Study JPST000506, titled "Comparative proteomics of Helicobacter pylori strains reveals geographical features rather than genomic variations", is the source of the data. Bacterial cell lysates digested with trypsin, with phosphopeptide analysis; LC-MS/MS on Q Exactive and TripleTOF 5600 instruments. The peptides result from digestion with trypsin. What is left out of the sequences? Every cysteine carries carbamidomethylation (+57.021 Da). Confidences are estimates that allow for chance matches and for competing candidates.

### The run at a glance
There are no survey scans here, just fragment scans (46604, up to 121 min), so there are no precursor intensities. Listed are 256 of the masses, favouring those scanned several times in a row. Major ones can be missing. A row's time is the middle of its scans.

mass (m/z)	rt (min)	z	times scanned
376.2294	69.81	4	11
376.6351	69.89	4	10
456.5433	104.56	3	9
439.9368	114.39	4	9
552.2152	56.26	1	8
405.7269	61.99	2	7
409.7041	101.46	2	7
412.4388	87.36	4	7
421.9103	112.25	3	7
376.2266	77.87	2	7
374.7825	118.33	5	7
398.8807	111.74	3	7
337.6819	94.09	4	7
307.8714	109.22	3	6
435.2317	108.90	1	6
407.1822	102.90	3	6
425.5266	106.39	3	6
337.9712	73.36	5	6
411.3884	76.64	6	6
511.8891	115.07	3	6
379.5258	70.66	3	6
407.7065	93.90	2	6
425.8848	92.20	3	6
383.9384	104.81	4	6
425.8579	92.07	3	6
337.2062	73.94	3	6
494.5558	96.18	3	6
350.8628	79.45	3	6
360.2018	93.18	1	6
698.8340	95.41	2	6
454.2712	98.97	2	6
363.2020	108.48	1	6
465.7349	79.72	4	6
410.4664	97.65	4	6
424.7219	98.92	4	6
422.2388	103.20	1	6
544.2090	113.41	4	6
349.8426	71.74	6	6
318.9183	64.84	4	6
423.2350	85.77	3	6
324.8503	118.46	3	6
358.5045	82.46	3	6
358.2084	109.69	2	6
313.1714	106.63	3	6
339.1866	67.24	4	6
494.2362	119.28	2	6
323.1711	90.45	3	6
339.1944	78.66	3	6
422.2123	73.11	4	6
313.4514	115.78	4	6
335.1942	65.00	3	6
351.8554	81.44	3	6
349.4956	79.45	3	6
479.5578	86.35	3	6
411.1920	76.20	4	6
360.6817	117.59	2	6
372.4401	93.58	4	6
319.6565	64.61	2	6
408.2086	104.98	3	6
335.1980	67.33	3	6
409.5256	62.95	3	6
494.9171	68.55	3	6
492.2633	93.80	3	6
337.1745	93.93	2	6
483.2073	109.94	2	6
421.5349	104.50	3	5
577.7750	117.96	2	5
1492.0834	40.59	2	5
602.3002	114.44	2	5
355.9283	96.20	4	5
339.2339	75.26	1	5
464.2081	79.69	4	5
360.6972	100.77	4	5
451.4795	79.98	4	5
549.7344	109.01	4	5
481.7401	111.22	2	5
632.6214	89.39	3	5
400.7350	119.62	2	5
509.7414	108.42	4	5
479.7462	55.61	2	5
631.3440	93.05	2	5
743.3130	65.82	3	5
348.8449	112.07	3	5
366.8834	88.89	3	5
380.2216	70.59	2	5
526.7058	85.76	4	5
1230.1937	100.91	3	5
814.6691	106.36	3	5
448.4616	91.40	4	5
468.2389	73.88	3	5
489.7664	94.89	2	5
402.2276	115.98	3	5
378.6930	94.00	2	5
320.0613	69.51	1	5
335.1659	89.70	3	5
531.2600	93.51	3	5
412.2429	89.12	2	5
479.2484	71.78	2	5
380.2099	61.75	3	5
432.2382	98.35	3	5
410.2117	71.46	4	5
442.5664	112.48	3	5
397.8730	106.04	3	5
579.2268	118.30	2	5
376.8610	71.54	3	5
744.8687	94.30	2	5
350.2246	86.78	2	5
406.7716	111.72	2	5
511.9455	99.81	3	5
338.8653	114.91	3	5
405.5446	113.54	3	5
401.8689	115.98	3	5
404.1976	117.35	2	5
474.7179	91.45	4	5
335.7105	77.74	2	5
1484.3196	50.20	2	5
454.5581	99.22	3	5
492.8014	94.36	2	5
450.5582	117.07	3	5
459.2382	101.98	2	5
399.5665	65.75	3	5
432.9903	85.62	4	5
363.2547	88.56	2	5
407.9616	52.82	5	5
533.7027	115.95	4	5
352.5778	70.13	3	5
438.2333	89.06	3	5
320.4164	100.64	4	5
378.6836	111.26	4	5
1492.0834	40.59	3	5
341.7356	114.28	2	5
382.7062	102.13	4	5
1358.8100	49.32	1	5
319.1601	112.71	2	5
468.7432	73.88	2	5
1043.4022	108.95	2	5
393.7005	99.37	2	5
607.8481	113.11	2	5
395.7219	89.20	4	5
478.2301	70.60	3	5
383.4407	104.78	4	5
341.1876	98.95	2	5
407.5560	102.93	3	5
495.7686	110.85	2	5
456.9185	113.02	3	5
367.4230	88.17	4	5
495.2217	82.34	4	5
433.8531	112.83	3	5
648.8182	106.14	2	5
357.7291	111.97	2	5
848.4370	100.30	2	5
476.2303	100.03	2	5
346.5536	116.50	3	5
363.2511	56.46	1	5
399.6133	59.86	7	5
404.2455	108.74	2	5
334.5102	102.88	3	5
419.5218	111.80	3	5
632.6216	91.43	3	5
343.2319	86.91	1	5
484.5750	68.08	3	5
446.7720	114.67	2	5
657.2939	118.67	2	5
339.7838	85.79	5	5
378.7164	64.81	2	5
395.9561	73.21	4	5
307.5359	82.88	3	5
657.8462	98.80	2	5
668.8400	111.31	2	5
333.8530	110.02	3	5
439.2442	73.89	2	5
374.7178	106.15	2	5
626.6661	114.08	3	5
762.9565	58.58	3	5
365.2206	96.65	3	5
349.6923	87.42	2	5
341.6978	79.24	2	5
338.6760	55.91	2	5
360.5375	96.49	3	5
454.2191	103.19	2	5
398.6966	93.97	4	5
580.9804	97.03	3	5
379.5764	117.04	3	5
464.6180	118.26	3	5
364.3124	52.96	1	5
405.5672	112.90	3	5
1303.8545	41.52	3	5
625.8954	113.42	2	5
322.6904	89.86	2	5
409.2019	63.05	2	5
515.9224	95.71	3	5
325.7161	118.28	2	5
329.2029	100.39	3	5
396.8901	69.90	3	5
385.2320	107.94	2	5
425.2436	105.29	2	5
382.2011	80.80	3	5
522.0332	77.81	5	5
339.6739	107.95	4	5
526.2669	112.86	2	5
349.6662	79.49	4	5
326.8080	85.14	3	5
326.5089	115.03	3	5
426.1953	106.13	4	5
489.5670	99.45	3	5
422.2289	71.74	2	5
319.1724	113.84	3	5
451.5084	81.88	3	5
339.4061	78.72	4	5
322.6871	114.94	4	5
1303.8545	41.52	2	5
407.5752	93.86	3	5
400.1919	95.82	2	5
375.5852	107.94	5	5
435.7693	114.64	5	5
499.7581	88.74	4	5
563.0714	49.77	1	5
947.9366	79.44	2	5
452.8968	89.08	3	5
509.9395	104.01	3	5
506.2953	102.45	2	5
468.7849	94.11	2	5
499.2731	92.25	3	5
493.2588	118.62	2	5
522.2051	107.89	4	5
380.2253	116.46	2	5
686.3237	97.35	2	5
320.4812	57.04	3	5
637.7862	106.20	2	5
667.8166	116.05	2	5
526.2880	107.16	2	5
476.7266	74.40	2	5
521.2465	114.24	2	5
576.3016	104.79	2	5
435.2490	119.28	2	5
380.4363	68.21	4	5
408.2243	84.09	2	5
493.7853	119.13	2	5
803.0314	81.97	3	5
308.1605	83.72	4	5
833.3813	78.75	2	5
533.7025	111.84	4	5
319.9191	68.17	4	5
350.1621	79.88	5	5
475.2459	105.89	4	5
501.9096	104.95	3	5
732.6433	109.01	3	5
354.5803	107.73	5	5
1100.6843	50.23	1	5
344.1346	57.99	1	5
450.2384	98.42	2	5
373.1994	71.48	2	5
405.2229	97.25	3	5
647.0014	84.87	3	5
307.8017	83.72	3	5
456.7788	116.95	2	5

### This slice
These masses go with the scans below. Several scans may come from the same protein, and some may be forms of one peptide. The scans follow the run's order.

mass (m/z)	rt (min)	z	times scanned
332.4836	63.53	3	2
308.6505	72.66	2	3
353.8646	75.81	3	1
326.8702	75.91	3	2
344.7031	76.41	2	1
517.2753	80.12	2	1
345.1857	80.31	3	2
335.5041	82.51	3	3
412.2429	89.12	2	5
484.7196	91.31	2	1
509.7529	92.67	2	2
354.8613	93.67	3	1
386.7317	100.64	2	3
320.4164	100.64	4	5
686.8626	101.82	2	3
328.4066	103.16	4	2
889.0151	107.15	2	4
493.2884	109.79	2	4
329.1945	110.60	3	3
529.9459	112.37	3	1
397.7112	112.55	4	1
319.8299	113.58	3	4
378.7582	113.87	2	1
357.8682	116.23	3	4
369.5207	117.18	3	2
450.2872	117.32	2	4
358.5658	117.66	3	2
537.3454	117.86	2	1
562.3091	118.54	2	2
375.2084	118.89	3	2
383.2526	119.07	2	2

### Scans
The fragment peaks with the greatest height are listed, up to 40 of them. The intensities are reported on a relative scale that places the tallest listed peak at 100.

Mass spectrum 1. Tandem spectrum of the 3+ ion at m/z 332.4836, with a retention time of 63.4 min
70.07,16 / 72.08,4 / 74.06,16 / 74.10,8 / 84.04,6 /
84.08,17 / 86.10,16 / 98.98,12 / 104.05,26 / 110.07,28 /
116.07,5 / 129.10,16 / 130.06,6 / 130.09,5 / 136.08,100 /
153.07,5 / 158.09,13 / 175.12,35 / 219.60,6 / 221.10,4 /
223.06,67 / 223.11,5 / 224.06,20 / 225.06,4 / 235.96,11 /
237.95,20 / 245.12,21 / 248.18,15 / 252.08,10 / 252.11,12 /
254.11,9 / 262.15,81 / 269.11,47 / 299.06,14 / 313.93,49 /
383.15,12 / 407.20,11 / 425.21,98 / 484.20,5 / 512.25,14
Suggested sequence: MHNTSYSR [0.99]
Source protein: Large ribosomal subunit protein bL20 (rplT, A0A0L0Q7E5)
Identified fragments: 175.12 -> y1, 262.15 -> y2, 425.21 -> y3, 512.25 -> y4, 269.11 -> b2, 383.15 -> b3, 484.20 -> b4, 158.09 -> y1-NH3, 245.12 -> y2-NH3, 407.20 -> y3-H2O, 252.11 -> int. HN, 74.06 -> immonium T, 104.05 -> immonium M, 110.07 -> immonium H, 136.08 -> immonium Y

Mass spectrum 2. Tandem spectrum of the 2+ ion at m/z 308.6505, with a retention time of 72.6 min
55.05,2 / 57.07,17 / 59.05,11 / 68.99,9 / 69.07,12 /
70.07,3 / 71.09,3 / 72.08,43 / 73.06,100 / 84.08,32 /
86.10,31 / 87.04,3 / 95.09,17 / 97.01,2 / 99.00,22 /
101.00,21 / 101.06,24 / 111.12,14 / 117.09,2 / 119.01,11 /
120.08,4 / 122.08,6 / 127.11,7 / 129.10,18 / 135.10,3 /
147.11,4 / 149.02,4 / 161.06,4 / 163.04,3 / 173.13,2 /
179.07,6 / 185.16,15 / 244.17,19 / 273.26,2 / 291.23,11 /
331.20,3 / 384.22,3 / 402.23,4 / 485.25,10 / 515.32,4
Suggested sequence: none found

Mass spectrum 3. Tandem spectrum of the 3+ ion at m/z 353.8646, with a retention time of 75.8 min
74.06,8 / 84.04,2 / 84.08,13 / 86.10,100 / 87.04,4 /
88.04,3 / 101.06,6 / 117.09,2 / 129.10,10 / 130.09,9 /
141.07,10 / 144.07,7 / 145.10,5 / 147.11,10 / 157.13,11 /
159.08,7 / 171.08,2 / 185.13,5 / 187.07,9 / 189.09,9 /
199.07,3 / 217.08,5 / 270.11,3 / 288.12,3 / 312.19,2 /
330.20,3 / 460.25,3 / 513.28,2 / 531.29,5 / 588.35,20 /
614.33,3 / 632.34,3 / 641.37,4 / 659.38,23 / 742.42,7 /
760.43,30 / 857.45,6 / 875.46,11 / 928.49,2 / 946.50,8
Suggested sequence: IADTAGRVEK [0.99]
Source protein: Large ribosomal subunit protein bL31 (rpmE, P66185)
Identified fragments: 147.11 -> y1, 74.06 -> y1 2+, 588.35 -> y5, 659.38 -> y6, 330.20 -> y6 2+, 760.43 -> y7, 875.46 -> y8, 946.50 -> y9, 185.13 -> b2, 129.10 -> y1-H2O, 130.09 -> y1-NH3, 641.37 -> y6-H2O, 742.42 -> y7-H2O, 857.45 -> y8-H2O, 928.49 -> y9-H2O, 157.13 -> a2, 159.08 -> int. AD-CO, 187.07 -> int. AD, 189.09 -> int. DT-CO, 199.07 -> int. DT-H2O, 217.08 -> int. DT, 270.11 -> int. ADT-H2O, 288.12 -> int. ADT, 84.04 -> immonium E-H2O, 84.08 -> immonium K-NH3, 86.10 -> immonium L/I, 88.04 -> immonium D

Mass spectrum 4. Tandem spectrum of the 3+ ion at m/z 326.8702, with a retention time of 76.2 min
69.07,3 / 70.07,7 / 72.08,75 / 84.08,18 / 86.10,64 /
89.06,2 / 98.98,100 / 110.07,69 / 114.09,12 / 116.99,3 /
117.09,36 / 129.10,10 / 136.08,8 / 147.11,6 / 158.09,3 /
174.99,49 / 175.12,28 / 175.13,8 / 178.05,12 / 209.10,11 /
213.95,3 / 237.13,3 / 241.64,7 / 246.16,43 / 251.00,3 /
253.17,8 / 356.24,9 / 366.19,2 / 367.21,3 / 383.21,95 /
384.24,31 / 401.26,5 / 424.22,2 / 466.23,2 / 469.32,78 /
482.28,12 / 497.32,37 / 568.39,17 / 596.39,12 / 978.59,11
Suggested sequence: LRGGIVHAR [0.99]
Source protein: Acetone carboxylase subunit alpha (B0X69_01210, A0A0B2EK84)
Identified fragments: 175.12 -> y1, 246.16 -> y2, 383.21 -> y3, 482.28 -> y4, 241.64 -> y4 2+, 384.24 -> b4, 497.32 -> b5, 596.39 -> b6, 158.09 -> y1-NH3, 366.19 -> y3-NH3, 253.17 -> b2-NH3, 367.21 -> b4-NH3, 356.24 -> a4, 469.32 -> a5, 568.39 -> a6, 978.59 -> precursor, 209.10 -> int. HA, 237.13 -> int. VH, 72.08 -> immonium V, 86.10 -> immonium L/I, 110.07 -> immonium H

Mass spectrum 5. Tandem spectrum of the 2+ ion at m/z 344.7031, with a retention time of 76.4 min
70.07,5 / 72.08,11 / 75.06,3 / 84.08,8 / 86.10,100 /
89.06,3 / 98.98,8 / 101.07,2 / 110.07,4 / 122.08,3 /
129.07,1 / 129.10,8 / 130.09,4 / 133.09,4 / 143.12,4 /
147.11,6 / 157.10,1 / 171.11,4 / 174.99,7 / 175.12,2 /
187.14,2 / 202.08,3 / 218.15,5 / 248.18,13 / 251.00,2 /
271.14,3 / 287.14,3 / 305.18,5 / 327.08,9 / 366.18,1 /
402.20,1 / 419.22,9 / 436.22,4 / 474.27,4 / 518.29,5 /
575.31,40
Suggested sequence: LGVNSAK [0.99]
Source protein: Disulfide isomerase (DD776_01610, A0A2T6TDQ8)
Identified fragments: 147.11 -> y1, 218.15 -> y2, 305.18 -> y3, 419.22 -> y4, 518.29 -> y5, 575.31 -> y6, 171.11 -> b2, 129.10 -> y1-H2O, 130.09 -> y1-NH3, 402.20 -> y4-NH3, 143.12 -> a2, 157.10 -> int. GV, 202.08 -> int. NS, 271.14 -> int. GVN, 72.08 -> immonium V, 84.08 -> immonium K-NH3, 86.10 -> immonium L/I

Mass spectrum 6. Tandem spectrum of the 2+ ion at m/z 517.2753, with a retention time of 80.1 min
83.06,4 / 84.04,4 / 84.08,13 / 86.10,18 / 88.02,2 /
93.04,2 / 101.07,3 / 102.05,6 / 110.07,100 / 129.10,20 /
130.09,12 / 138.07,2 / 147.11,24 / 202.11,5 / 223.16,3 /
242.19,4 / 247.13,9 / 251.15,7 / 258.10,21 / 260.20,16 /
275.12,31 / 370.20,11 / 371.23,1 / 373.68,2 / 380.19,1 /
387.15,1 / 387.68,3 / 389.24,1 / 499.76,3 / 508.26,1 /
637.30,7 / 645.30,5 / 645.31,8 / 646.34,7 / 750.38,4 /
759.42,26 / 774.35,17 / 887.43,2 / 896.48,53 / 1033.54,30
Suggested sequence: HHLEQELK [0.99]
Source protein: PDZ domain-containing protein (F7218_02155, A0A7K1NZ75)
Identified fragments: 147.11 -> y1, 260.20 -> y2, 389.24 -> y3, 646.34 -> y5, 759.42 -> y6, 896.48 -> y7, 275.12 -> b2, 645.31 -> b5, 774.35 -> b6, 387.68 -> b6 2+, 887.43 -> b7, 129.10 -> y1-H2O, 130.09 -> y1-NH3, 242.19 -> y2-H2O, 370.20 -> b3-H2O, 247.13 -> a2, 1033.54 -> precursor, 223.16 -> int. HL-CO, 251.15 -> int. HL, 380.19 -> int. HLE, 387.15 -> int. EQE, 84.04 -> immonium E-H2O, 84.08 -> immonium K-NH3, 86.10 -> immonium L/I, 101.07 -> immonium Q, 102.05 -> immonium E, 110.07 -> immonium H

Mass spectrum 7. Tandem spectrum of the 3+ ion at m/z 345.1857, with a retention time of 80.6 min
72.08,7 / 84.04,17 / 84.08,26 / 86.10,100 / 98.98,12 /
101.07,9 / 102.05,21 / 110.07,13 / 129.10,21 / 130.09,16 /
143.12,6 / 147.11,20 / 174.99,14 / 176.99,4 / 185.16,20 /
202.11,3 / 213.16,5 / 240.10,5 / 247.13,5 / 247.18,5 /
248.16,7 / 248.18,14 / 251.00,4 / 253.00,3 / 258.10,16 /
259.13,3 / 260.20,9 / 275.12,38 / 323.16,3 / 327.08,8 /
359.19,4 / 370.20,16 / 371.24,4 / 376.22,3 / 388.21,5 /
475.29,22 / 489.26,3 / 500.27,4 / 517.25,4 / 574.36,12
The same neutral mass as scan 6, in a different charge state and at about the same time. Shared peaks include scan 6's b2, y1 and y2.
Suggested sequence: HHLEQELK [0.99]
Source protein: PDZ domain-containing protein (F7218_02155, A0A7K1NZ75)
Identified fragments: 147.11 -> y1, 260.20 -> y2, 275.12 -> b2, 388.21 -> b3, 517.25 -> b4, 259.13 -> b4 2+, 323.16 -> b5 2+, 129.10 -> y1-H2O, 130.09 -> y1-NH3, 500.27 -> y4-NH3, 370.20 -> b3-H2O, 247.13 -> a2, 489.26 -> a4, 84.04 -> immonium E-H2O, 84.08 -> immonium K-NH3, 86.10 -> immonium L/I, 101.07 -> immonium Q, 102.05 -> immonium E, 110.07 -> immonium H

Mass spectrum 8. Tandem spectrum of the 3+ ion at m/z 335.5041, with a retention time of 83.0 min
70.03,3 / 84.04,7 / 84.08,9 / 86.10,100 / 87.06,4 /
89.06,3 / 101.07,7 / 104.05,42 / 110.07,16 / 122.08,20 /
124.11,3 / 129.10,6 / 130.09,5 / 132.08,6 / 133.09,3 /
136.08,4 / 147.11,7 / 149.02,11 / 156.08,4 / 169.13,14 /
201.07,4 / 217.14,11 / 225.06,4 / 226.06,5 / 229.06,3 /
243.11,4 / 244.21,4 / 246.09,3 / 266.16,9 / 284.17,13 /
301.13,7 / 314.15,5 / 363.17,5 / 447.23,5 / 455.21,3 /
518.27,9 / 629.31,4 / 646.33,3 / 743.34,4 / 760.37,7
Suggested sequence: IMNQAYHK [0.99]
Source protein: Neuraminyllactose-binding hemagglutinin (HPATCC43504_01196, A0AAD1G3T1)
Identified fragments: 147.11 -> y1, 284.17 -> y2, 447.23 -> y3, 518.27 -> y4, 646.33 -> y5, 760.37 -> y6, 129.10 -> y1-H2O, 130.09 -> y1-NH3, 266.16 -> y2-H2O, 629.31 -> y5-NH3, 743.34 -> y6-NH3, 217.14 -> a2, 243.11 -> int. NQ, 246.09 -> int. MN, 301.13 -> int. YH, 84.04 -> immonium Q-NH3, 84.08 -> immonium K-NH3, 86.10 -> immonium L/I, 87.06 -> immonium N, 101.07 -> immonium Q, 104.05 -> immonium M, 110.07 -> immonium H, 136.08 -> immonium Y

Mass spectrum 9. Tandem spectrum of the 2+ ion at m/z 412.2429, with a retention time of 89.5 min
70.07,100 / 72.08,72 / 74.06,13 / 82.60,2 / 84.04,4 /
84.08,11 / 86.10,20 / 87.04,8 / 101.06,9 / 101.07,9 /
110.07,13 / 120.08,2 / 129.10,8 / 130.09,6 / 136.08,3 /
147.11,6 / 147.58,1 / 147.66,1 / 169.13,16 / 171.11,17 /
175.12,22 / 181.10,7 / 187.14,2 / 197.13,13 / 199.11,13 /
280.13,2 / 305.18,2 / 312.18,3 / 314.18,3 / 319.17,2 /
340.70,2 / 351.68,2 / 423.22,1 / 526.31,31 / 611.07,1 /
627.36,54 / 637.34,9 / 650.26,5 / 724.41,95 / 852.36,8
Suggested sequence: VPTITHR [0.95]
Source protein: Outer membrane protein (HG562_07295, A0AAE7TRU8)
Identified fragments: 175.12 -> y1, 312.18 -> y2, 526.31 -> y4, 627.36 -> y5, 314.18 -> y5 2+, 724.41 -> y6, 197.13 -> b2, 305.18 -> y5-H2O 2+, 169.13 -> a2, 171.11 -> int. PT-CO, 181.10 -> int. PT-H2O, 199.11 -> int. PT, 70.07 -> immonium P, 72.08 -> immonium V, 74.06 -> immonium T, 86.10 -> immonium L/I, 110.07 -> immonium H

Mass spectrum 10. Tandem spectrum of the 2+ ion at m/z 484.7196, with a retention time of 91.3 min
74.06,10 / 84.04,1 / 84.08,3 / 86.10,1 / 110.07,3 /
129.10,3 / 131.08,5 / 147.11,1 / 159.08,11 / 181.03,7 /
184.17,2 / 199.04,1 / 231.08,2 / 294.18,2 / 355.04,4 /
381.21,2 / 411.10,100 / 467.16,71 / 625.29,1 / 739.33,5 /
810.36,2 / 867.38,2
Suggested sequence: TGANDESFK [0.99]
Source protein: Acetone carboxylase subunit alpha (B0X69_01210, A0A0B2EK84)
Identified fragments: 147.11 -> y1, 294.18 -> y2, 381.21 -> y3, 625.29 -> y5, 739.33 -> y6, 810.36 -> y7, 867.38 -> y8, 159.08 -> b2, 129.10 -> y1-H2O, 74.06 -> a1, 131.08 -> a2, 84.04 -> immonium E-H2O, 84.08 -> immonium K-NH3

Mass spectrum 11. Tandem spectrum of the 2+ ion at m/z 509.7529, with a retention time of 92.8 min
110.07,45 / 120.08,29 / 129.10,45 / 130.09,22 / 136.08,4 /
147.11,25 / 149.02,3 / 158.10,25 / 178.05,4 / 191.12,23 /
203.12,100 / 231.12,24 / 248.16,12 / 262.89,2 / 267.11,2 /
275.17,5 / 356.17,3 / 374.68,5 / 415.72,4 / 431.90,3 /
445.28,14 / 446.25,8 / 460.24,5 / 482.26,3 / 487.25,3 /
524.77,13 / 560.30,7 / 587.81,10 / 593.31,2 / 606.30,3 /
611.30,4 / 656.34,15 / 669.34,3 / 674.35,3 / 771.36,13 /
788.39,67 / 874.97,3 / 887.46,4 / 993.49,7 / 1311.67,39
Suggested sequence: MVNDNGLQK [0.95]
Source protein: Outer membrane protein (HG562_07295, A0AAE7TRU8)
Identified fragments: 147.11 -> y1, 275.17 -> y2, 445.28 -> y4, 674.35 -> y6, 788.39 -> y7, 887.46 -> y8, 231.12 -> b2, 129.10 -> y1-H2O, 130.09 -> y1-NH3, 656.34 -> y6-H2O, 771.36 -> y7-NH3, 203.12 -> a2

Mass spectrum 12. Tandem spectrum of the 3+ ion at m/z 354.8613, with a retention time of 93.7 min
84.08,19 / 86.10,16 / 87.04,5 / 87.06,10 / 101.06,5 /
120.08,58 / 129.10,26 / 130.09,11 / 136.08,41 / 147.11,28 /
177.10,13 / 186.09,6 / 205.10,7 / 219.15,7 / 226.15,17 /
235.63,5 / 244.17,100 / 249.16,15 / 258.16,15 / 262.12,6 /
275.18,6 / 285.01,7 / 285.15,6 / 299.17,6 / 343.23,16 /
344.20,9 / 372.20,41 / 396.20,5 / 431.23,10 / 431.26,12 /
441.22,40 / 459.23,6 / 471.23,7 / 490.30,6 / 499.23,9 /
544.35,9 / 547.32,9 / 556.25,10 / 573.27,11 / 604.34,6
Suggested sequence: RTNSGGFVPK [0.99]
Source protein: Neuraminyllactose-binding hemagglutinin (HPATCC43504_01196, A0AAD1G3T1)
Identified fragments: 147.11 -> y1, 244.17 -> y2, 343.23 -> y3, 490.30 -> y4, 547.32 -> y5, 604.34 -> y6, 258.16 -> b2, 372.20 -> b3, 459.23 -> b4, 573.27 -> b6, 129.10 -> y1-H2O, 130.09 -> y1-NH3, 226.15 -> y2-H2O, 441.22 -> b4-H2O, 499.23 -> b5-NH3, 556.25 -> b6-NH3, 344.20 -> a3, 431.23 -> a4, 177.10 -> int. GF-CO, 205.10 -> int. GF, 262.12 -> int. GGF, 84.08 -> immonium K-NH3, 87.06 -> immonium N, 120.08 -> immonium F

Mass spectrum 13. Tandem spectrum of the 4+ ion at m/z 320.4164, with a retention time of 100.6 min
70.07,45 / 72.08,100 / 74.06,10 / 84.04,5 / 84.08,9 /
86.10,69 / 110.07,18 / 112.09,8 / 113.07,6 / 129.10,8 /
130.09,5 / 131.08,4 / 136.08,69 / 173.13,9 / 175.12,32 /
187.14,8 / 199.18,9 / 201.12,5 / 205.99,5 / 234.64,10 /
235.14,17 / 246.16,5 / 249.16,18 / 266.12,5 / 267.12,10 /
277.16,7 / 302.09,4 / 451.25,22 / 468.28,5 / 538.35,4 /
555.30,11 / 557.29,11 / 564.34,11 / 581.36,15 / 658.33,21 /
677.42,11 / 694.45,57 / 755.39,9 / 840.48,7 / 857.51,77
Suggested sequence: none found

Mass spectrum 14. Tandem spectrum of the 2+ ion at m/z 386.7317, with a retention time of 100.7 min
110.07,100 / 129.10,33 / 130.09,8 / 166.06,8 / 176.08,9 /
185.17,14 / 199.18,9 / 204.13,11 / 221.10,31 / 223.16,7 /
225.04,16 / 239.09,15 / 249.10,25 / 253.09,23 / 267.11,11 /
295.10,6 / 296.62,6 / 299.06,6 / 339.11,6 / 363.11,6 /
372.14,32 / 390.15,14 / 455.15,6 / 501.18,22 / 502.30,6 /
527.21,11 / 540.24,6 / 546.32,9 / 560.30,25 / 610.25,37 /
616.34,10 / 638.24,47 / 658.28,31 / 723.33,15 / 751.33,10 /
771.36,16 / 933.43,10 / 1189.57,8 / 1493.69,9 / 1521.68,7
Suggested sequence: VIINEGK [0.90]
Source protein: Uncharacterized RNA pseudouridine synthase jhp_1352 (jhp_1352, Q9ZJG0) (or a close relative)
Identified fragments: 204.13 -> y2, 560.30 -> y5, 129.10 -> y1-H2O, 130.09 -> y1-NH3, 185.17 -> a2

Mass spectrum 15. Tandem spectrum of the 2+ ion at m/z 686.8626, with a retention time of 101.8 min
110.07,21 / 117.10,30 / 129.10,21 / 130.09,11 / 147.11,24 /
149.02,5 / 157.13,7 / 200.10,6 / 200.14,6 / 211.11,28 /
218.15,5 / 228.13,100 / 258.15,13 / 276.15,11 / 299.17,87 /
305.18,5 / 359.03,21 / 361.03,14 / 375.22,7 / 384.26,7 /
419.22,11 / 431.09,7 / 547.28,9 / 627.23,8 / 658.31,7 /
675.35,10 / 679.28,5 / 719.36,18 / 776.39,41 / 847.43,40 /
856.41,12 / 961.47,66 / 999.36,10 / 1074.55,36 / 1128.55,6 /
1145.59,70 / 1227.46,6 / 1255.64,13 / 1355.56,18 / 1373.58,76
Suggested sequence: VQALNATQQNSAK [0.99]
Source protein: a variant or close relative of Disulfide isomerase (DD776_01610, A0A2T6TDQ8)
Identified fragments: 147.11 -> y1, 218.15 -> y2, 305.18 -> y3, 419.22 -> y4, 547.28 -> y5, 675.35 -> y6, 776.39 -> y7, 847.43 -> y8, 961.47 -> y9, 1074.55 -> y10, 1145.59 -> y11, 228.13 -> b2, 299.17 -> b3, 129.10 -> y1-H2O, 130.09 -> y1-NH3, 658.31 -> y6-NH3, 1128.55 -> y11-NH3, 1255.64 -> y12-H2O, 211.11 -> b2-NH3, 200.14 -> a2, 200.10 -> int. QA

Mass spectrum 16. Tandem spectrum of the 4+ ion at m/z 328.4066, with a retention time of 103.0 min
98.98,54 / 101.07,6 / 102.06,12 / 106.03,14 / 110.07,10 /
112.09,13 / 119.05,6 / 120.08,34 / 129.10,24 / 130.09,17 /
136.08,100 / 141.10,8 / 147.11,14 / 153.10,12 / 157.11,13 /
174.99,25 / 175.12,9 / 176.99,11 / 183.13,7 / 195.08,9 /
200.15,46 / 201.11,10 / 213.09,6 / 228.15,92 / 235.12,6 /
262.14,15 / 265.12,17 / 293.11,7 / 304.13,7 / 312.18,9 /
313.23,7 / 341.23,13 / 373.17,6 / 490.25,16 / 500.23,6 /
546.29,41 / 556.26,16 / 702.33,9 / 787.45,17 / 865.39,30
Suggested sequence: SSFSQPMPHHR [0.90]
Source protein: Uncharacterized aminotransferase jhp_0673 (jhp_0673, Q9ZLA7)
Identified fragments: 175.12 -> y1, 312.18 -> y2, 546.29 -> y4, 157.11 -> y1-H2O, 304.13 -> b3-H2O, 101.07 -> immonium Q, 110.07 -> immonium H, 112.09 -> immonium R-NH3, 120.08 -> immonium F

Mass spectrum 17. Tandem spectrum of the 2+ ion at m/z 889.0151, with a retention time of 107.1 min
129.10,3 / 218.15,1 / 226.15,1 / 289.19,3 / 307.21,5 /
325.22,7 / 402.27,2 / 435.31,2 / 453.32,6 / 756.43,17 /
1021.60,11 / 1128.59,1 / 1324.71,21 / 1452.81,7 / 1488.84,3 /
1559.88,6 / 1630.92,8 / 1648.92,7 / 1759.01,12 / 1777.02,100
Suggested sequence: KPVKPVKEDPQELAAK [0.99]
Source protein: PDZ domain-containing protein (F7218_02155, A0A7K1NZ75)
Identified fragments: 218.15 -> y2, 289.19 -> y3, 402.27 -> y4, 756.43 -> y7, 1128.59 -> y10, 1324.71 -> y12, 1452.81 -> y13, 1648.92 -> y15, 226.15 -> b2, 325.22 -> b3, 453.32 -> b4, 1021.60 -> b9, 1488.84 -> b13, 1559.88 -> b14, 1630.92 -> b15, 129.10 -> y1-H2O, 307.21 -> b3-H2O, 435.31 -> b4-H2O, 1777.02 -> precursor

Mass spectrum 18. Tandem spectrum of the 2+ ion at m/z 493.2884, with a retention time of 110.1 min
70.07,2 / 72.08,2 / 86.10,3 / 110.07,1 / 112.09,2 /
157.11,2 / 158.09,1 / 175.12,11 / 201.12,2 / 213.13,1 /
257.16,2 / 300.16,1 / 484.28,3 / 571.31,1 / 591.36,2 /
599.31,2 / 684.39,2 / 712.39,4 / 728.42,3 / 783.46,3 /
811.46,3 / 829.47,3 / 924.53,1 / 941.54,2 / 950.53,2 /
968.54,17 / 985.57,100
Suggested sequence: RTHGFLVR [0.99]
Source protein: Large ribosomal subunit protein bL34 (rpmH, P66246)
Identified fragments: 175.12 -> y1, 591.36 -> y5, 728.42 -> y6, 829.47 -> y7, 599.31 -> b5, 300.16 -> b5 2+, 712.39 -> b6, 811.46 -> b7, 157.11 -> y1-H2O, 158.09 -> y1-NH3, 257.16 -> y2-NH3, 571.31 -> a5, 684.39 -> a6, 783.46 -> a7, 484.28 -> precursor-H2O 2+, 985.57 -> precursor, 72.08 -> immonium V, 86.10 -> immonium L/I, 110.07 -> immonium H, 112.09 -> immonium R-NH3

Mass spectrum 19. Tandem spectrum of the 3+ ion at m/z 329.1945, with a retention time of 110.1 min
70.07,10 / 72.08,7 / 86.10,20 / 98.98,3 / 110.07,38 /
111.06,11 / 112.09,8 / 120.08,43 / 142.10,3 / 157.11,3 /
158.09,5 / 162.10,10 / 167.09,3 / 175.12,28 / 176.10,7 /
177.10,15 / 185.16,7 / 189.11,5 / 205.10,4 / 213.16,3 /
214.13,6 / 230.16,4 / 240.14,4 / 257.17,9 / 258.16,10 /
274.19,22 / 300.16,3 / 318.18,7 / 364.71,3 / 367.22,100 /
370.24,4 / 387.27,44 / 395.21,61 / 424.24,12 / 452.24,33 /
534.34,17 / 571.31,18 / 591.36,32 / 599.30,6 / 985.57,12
The same neutral mass as scan 18, at another charge and at about the same time. Shared peaks include that scan's b5, b5 2+, y1 and y5.
Suggested sequence: RTHGFLVR [0.99]
Source protein: Large ribosomal subunit protein bL34 (rpmH, P66246)
Identified fragments: 175.12 -> y1, 274.19 -> y2, 387.27 -> y3, 534.34 -> y4, 591.36 -> y5, 364.71 -> y6 2+, 258.16 -> b2, 395.21 -> b3, 452.24 -> b4, 599.30 -> b5, 300.16 -> b5 2+, 157.11 -> y1-H2O, 158.09 -> y1-NH3, 370.24 -> y3-NH3, 240.14 -> b2-H2O, 189.11 -> b3-H2O 2+, 230.16 -> a2, 367.22 -> a3, 424.24 -> a4, 571.31 -> a5, 985.57 -> precursor, 177.10 -> int. GF-CO, 185.16 -> int. LV-CO, 205.10 -> int. GF, 213.16 -> int. LV, 318.18 -> int. GFL, 72.08 -> immonium V, 86.10 -> immonium L/I, 110.07 -> immonium H, 112.09 -> immonium R-NH3, 120.08 -> immonium F

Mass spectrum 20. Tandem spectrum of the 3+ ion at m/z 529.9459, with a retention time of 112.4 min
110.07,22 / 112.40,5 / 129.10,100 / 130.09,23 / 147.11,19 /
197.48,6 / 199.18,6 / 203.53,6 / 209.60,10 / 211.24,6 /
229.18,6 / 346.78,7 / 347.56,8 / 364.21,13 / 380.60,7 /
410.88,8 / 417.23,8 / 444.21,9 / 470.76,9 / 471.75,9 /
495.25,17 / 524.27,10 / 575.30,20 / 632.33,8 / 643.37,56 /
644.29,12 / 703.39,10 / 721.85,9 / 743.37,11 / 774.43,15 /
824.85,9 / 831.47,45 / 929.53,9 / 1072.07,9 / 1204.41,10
Suggested sequence: KEQEEVAAKEDALK [0.90]
Source protein: Cag pathogenicity island protein (HP0537, Q75XP2)
Identified fragments: 147.11 -> y1, 575.30 -> y5, 703.39 -> y6, 774.43 -> y7, 644.29 -> b5, 129.10 -> y1-H2O, 130.09 -> y1-NH3, 721.85 -> y13-NH3 2+, 524.27 -> precursor-NH3 3+, 444.21 -> int. AKED

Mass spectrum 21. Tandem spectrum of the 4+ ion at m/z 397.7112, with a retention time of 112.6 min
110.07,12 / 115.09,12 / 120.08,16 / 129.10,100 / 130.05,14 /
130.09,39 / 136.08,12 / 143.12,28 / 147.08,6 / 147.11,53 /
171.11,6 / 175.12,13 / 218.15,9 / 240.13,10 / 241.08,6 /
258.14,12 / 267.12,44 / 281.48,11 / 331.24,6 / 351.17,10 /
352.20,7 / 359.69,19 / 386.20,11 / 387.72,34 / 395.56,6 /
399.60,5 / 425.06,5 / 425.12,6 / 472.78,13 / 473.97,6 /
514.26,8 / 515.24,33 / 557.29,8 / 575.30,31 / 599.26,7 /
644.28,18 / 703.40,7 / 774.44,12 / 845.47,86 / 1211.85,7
The same neutral mass as scan 20, in a different charge state and at about the same time. Recurring here: that scan's b5, y1, y5, y6 and y7.
Suggested sequence: KEQEEVAAKEDALK [0.99]
Source protein: Cag pathogenicity island protein (HP0537, Q75XP2)
Identified fragments: 147.11 -> y1, 331.24 -> y3, 575.30 -> y5, 703.40 -> y6, 352.20 -> y6 2+, 774.44 -> y7, 387.72 -> y7 2+, 845.47 -> y8, 472.78 -> y9 2+, 258.14 -> b2, 386.20 -> b3, 515.24 -> b4, 644.28 -> b5, 129.10 -> y1-H2O, 130.09 -> y1-NH3, 557.29 -> y5-H2O, 240.13 -> b2-H2O, 143.12 -> int. VA-CO, 171.11 -> int. VA

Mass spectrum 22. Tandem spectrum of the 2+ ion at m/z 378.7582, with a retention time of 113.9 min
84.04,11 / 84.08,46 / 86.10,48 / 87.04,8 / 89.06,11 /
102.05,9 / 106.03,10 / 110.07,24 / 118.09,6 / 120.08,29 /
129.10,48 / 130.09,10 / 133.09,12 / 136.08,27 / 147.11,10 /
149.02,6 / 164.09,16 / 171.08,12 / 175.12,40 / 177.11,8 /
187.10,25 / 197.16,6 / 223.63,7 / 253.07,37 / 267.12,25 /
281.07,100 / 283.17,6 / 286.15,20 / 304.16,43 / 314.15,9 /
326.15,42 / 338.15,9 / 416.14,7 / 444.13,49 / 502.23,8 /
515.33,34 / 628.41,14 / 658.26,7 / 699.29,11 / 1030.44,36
Suggested sequence: KIAVIGR [0.65]
Source protein: Ribonuclease J (rnj, P56185), if the peptide is right
Identified fragments: 175.12 -> y1, 515.33 -> y5, 628.41 -> y6, 84.08 -> immonium K-NH3, 86.10 -> immonium L/I

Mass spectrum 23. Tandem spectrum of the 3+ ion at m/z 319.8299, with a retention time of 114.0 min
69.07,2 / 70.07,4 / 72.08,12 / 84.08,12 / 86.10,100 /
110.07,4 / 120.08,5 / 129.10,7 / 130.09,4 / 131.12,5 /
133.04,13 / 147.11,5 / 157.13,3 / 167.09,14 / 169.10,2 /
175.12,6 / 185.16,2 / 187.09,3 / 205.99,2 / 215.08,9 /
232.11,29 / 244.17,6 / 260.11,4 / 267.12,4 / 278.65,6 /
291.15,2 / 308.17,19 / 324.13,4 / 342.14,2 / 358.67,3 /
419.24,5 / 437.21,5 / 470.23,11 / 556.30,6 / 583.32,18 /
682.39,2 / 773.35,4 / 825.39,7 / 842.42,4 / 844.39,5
Suggested sequence: IAGCHMIR [0.99]
Source protein: Acetone carboxylase subunit alpha (B0X69_01210, A0A0B2EK84)
Identified fragments: 175.12 -> y1, 419.24 -> y3, 556.30 -> y4, 278.65 -> y4 2+, 358.67 -> y5 2+, 773.35 -> y6, 844.39 -> y7, 157.13 -> a2, 86.10 -> immonium L/I, 110.07 -> immonium H, 133.04 -> immonium C(cam)

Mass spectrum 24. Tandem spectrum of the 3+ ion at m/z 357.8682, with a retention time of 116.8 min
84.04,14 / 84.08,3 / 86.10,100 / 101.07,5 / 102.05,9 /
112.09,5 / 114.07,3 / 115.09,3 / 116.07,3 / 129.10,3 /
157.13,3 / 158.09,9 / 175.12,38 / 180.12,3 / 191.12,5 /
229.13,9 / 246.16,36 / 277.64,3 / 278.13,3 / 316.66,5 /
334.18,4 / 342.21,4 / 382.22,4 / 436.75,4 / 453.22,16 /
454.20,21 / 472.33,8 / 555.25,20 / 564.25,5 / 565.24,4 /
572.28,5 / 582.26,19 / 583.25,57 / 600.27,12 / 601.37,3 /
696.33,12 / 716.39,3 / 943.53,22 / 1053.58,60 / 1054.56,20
Suggested sequence: QARDEILAR [0.99]
Source protein: Acetone carboxylase subunit alpha (B0X69_01210, A0A0B2EK84)
Identified fragments: 175.12 -> y1, 246.16 -> y2, 180.12 -> y3 2+, 472.33 -> y4, 601.37 -> y5, 716.39 -> y6, 436.75 -> y7 2+, 943.53 -> y8, 600.27 -> b5, 158.09 -> y1-NH3, 229.13 -> y2-NH3, 342.21 -> y3-NH3, 453.22 -> b4-H2O, 454.20 -> b4-NH3, 582.26 -> b5-H2O, 583.25 -> b5-NH3, 696.33 -> b6-NH3, 101.07 -> a1, 572.28 -> a5, 84.04 -> immonium E-H2O, 86.10 -> immonium L/I, 102.05 -> immonium E, 112.09 -> immonium R-NH3

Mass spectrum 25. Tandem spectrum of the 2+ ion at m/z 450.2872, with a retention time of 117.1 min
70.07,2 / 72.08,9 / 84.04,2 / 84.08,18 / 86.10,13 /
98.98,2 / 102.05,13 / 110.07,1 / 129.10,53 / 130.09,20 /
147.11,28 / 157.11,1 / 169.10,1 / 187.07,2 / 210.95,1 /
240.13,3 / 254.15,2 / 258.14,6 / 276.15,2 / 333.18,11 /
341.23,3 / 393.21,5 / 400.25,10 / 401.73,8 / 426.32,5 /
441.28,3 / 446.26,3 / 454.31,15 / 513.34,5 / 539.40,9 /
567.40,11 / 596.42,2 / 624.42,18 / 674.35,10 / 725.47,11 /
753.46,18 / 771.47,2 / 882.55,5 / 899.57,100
Suggested sequence: RAIIIGEK [0.99]
Source protein: PDZ domain-containing protein (F7218_02155, A0A7K1NZ75)
Identified fragments: 147.11 -> y1, 276.15 -> y2, 333.18 -> y3, 446.26 -> y4, 341.23 -> b3, 454.31 -> b4, 567.40 -> b5, 624.42 -> b6, 753.46 -> b7, 129.10 -> y1-H2O, 130.09 -> y1-NH3, 258.14 -> y2-H2O, 426.32 -> a4, 539.40 -> a5, 596.42 -> a6, 725.47 -> a7, 441.28 -> precursor-H2O 2+, 899.57 -> precursor, 84.04 -> immonium E-H2O, 84.08 -> immonium K-NH3, 86.10 -> immonium L/I, 102.05 -> immonium E

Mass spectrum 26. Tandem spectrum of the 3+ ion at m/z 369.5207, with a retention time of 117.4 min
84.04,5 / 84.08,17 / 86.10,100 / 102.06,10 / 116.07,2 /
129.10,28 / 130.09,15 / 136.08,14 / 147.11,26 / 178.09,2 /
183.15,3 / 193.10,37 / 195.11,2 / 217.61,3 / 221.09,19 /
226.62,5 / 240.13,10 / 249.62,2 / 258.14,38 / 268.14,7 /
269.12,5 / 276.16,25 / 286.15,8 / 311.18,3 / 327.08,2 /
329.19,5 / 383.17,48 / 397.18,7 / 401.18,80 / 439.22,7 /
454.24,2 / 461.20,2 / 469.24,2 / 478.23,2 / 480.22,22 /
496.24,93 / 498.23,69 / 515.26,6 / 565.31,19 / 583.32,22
Suggested sequence: ERDPIGYEK [0.99]
Source protein: Acetone carboxylase subunit alpha (B0X69_01210, A0A0B2EK84)
Identified fragments: 147.11 -> y1, 276.16 -> y2, 439.22 -> y3, 496.24 -> y4, 286.15 -> b2, 401.18 -> b3, 498.23 -> b4, 249.62 -> b4 2+, 129.10 -> y1-H2O, 130.09 -> y1-NH3, 258.14 -> y2-H2O, 478.23 -> y4-H2O, 268.14 -> b2-H2O, 269.12 -> b2-NH3, 383.17 -> b3-H2O, 480.22 -> b4-H2O, 102.06 -> a1, 193.10 -> int. GY-CO, 221.09 -> int. GY, 84.04 -> immonium E-H2O, 84.08 -> immonium K-NH3, 86.10 -> immonium L/I, 136.08 -> immonium Y

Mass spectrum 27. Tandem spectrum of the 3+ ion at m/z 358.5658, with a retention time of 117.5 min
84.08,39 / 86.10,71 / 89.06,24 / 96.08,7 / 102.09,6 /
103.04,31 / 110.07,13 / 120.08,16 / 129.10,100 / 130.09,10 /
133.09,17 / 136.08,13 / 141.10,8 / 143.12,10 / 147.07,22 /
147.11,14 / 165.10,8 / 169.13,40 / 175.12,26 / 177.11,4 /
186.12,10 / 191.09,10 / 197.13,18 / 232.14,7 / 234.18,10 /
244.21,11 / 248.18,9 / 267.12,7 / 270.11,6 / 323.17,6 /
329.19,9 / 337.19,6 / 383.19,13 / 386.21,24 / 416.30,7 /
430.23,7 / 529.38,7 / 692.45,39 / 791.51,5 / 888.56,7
Suggested sequence: GKPVYILKR [0.99]
Source protein: Ubiquinol cytochrome C oxidoreductase (AA973_06480, A0A1A9HCZ4)
Identified fragments: 175.12 -> y1, 416.30 -> y3, 529.38 -> y4, 692.45 -> y5, 791.51 -> y6, 888.56 -> y7, 186.12 -> b2, 133.09 -> b3-H2O 2+, 84.08 -> immonium K-NH3, 86.10 -> immonium L/I, 136.08 -> immonium Y

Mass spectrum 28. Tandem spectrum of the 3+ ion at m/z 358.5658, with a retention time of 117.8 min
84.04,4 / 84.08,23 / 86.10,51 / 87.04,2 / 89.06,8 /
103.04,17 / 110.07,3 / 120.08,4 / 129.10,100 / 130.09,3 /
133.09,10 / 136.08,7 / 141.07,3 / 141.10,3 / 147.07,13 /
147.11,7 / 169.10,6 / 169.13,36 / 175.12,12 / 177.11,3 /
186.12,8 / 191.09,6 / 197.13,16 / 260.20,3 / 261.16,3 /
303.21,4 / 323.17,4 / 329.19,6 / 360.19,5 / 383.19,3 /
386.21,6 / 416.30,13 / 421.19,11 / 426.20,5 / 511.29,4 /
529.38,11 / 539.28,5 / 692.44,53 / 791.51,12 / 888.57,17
Same precursor as scan 27 and at about the same time. The peaks in common include that scan's b2, y1, y3, y4, y5, y6 and y7.
Suggested sequence: GKPVYILKR [0.99]
Source protein: Ubiquinol cytochrome C oxidoreductase (AA973_06480, A0A1A9HCZ4)
Identified fragments: 175.12 -> y1, 303.21 -> y2, 416.30 -> y3, 529.38 -> y4, 692.44 -> y5, 791.51 -> y6, 888.57 -> y7, 186.12 -> b2, 169.10 -> b2-NH3, 133.09 -> b3-H2O 2+, 360.19 -> int. PVY, 84.08 -> immonium K-NH3, 86.10 -> immonium L/I, 136.08 -> immonium Y

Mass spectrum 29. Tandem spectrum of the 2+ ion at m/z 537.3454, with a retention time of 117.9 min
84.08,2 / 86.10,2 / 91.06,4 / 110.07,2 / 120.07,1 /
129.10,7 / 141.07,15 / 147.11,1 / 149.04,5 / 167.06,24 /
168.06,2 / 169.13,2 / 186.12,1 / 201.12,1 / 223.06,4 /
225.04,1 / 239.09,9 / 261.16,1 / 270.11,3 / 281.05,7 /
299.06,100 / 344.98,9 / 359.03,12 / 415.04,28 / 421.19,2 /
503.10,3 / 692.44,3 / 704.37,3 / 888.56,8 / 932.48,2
The same neutral mass as scan 27, at another charge and at about the same time. The peaks in common include that scan's b2, y5 and y7.
Suggested sequence: GKPVYILKR [0.90]
Source protein: Ubiquinol cytochrome C oxidoreductase (AA973_06480, A0A1A9HCZ4)
Identified fragments: 692.44 -> y5, 888.56 -> y7, 186.12 -> b2, 84.08 -> immonium K-NH3, 86.10 -> immonium L/I

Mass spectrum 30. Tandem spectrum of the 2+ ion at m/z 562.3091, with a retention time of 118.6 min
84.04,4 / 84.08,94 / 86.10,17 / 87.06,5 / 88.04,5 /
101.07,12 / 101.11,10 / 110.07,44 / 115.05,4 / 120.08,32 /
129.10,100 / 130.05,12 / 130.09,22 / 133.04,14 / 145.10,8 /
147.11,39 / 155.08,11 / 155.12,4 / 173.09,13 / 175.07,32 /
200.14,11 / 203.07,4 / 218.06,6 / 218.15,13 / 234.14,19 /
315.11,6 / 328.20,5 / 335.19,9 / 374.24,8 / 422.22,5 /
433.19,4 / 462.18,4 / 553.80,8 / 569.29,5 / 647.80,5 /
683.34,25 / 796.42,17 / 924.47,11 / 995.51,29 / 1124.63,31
Suggested sequence: KAQINFSTSK [0.99]
Source protein: Cadmium, zinc and cobalt-transporting ATPase (cadA, Q59465)
Identified fragments: 147.11 -> y1, 234.14 -> y2, 335.19 -> y3, 422.22 -> y4, 569.29 -> y5, 683.34 -> y6, 796.42 -> y7, 924.47 -> y8, 995.51 -> y9, 200.14 -> b2, 328.20 -> b3, 129.10 -> y1-H2O, 130.09 -> y1-NH3, 101.11 -> a1, 553.80 -> precursor-NH3 2+, 84.04 -> immonium Q-NH3, 84.08 -> immonium K-NH3, 86.10 -> immonium L/I, 87.06 -> immonium N, 101.07 -> immonium Q, 120.08 -> immonium F

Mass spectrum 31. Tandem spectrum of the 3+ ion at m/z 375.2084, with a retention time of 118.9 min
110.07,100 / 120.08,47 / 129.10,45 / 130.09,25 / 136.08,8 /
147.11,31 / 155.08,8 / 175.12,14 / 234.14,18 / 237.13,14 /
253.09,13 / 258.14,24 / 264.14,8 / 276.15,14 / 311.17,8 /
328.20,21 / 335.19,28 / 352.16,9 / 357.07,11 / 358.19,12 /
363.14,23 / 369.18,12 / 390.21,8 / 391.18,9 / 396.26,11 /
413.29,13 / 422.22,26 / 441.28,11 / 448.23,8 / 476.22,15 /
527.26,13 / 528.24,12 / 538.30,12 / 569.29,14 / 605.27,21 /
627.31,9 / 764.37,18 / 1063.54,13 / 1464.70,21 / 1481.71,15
Same neutral mass as scan 30, in a different charge state and at about the same time. The peaks in common include that scan's b3, y1, y2, y3, y4 and y5.
Suggested sequence: KAQINFSTSK [0.99]
Source protein: Cadmium, zinc and cobalt-transporting ATPase (cadA, Q59465)
Identified fragments: 147.11 -> y1, 234.14 -> y2, 335.19 -> y3, 422.22 -> y4, 569.29 -> y5, 328.20 -> b3, 441.28 -> b4, 129.10 -> y1-H2O, 130.09 -> y1-NH3, 311.17 -> b3-NH3, 538.30 -> b5-NH3, 413.29 -> a4, 120.08 -> immonium F

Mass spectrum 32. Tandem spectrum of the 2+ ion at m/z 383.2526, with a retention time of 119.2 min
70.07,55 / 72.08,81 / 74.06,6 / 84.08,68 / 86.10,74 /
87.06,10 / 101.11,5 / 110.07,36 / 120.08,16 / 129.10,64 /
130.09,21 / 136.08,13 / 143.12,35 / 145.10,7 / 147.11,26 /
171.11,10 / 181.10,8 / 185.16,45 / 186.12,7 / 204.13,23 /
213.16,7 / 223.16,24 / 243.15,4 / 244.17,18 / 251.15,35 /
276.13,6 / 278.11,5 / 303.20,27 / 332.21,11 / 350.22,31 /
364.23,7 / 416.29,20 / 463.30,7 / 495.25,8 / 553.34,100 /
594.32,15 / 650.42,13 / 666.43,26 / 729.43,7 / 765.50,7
Suggested sequence: VLHIVGK [0.99]
Source protein: tRNA 2-thiocytidine(32) synthetase TtcA (F7218_05600, A0A0L0Q1R1)
Identified fragments: 147.11 -> y1, 204.13 -> y2, 303.20 -> y3, 416.29 -> y4, 553.34 -> y5, 666.43 -> y6, 213.16 -> b2, 350.22 -> b3, 463.30 -> b4, 129.10 -> y1-H2O, 130.09 -> y1-NH3, 186.12 -> y2-H2O, 332.21 -> b3-H2O, 185.16 -> a2, 765.50 -> precursor, 223.16 -> int. LH-CO, 251.15 -> int. LH, 364.23 -> int. LHI, 72.08 -> immonium V, 84.08 -> immonium K-NH3, 86.10 -> immonium L/I, 101.11 -> immonium K, 110.07 -> immonium H

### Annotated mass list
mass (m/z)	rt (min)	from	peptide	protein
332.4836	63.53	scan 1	MHNTSYSR	rplT
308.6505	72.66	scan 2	not assigned	-
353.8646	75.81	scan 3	IADTAGRVEK	rpmE
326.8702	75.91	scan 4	LRGGIVHAR	Acetone carboxylase subunit alpha (A0A0B2EK84)
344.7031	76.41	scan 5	LGVNSAK	Disulfide isomerase (A0A2T6TDQ8)
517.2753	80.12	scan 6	HHLEQELK	PDZ domain-containing protein (A0A7K1NZ75)
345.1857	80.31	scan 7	HHLEQELK	PDZ domain-containing protein (A0A7K1NZ75)
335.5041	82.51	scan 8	IMNQAYHK	Neuraminyllactose-binding hemagglutinin (A0AAD1G3T1)
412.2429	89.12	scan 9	VPTITHR	Outer membrane protein (A0AAE7TRU8)
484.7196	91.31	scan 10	TGANDESFK	Acetone carboxylase subunit alpha (A0A0B2EK84)
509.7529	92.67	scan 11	MVNDNGLQK	Outer membrane protein (A0AAE7TRU8)
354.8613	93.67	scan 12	RTNSGGFVPK	Neuraminyllactose-binding hemagglutinin (A0AAD1G3T1)
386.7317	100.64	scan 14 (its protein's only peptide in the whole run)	VIINEGK	jhp_1352 (or a close relative) (rests on one peptide)
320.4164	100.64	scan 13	not assigned	-
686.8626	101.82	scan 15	VQALNATQQNSAK	a variant or close relative of Disulfide isomerase (A0A2T6TDQ8)
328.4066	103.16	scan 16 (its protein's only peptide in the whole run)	SSFSQPMPHHR	jhp_0673 (rests on one peptide)
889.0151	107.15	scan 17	KPVKPVKEDPQELAAK	PDZ domain-containing protein (A0A7K1NZ75)
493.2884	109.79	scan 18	RTHGFLVR	rpmH
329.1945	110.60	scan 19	RTHGFLVR	rpmH
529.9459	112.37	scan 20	KEQEEVAAKEDALK	Cag pathogenicity island protein (Q75XP2)
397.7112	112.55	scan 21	KEQEEVAAKEDALK	Cag pathogenicity island protein (Q75XP2)
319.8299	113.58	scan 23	IAGCHMIR	Acetone carboxylase subunit alpha (A0A0B2EK84)
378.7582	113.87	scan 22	KIAVIGR (uncertain)	rnj, if the peptide is right
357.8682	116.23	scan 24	QARDEILAR	Acetone carboxylase subunit alpha (A0A0B2EK84)
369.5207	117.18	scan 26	ERDPIGYEK	Acetone carboxylase subunit alpha (A0A0B2EK84)
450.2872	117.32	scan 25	RAIIIGEK	PDZ domain-containing protein (A0A7K1NZ75)
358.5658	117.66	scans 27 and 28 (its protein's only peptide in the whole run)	GKPVYILKR	Ubiquinol cytochrome C oxidoreductase (A0A1A9HCZ4) (rests on one peptide)
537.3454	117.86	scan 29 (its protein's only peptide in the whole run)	GKPVYILKR	Ubiquinol cytochrome C oxidoreductase (A0A1A9HCZ4) (rests on one peptide)
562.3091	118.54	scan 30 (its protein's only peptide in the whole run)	KAQINFSTSK	cadA (rests on one peptide)
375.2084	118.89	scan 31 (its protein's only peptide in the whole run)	KAQINFSTSK	cadA (rests on one peptide)
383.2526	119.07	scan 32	VLHIVGK	tRNA 2-thiocytidine(32) synthetase TtcA (A0A0L0Q1R1)

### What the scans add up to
- Scans 4, 10, 23, 24 and 26: 5 peptides of Acetone carboxylase subunit alpha (B0X69_01210, A0A0B2EK84). These scans cover residues 13-21, 38-46, 51-59, 193-201 and 225-232 of its 765 residues.
- Scans 5 and 15: 2 peptides of Disulfide isomerase (DD776_01610, A0A2T6TDQ8) or of its close relatives.
- Scans 6, 7, 17 and 25: 3 peptides of PDZ domain-containing protein (F7218_02155, A0A7K1NZ75). These scans cover residues 32-47, 319-326 and 392-399 of its 459 residues.
- Scans 8 and 12: 2 peptides of Neuraminyllactose-binding hemagglutinin (HPATCC43504_01196, A0AAD1G3T1). These scans cover residues 187-196 and 214-221 of its 249 residues.
- Scans 9 and 11: 2 peptides of Outer membrane protein (HG562_07295, A0AAE7TRU8). These scans cover residues 39-47 and 212-218 of its 248 residues.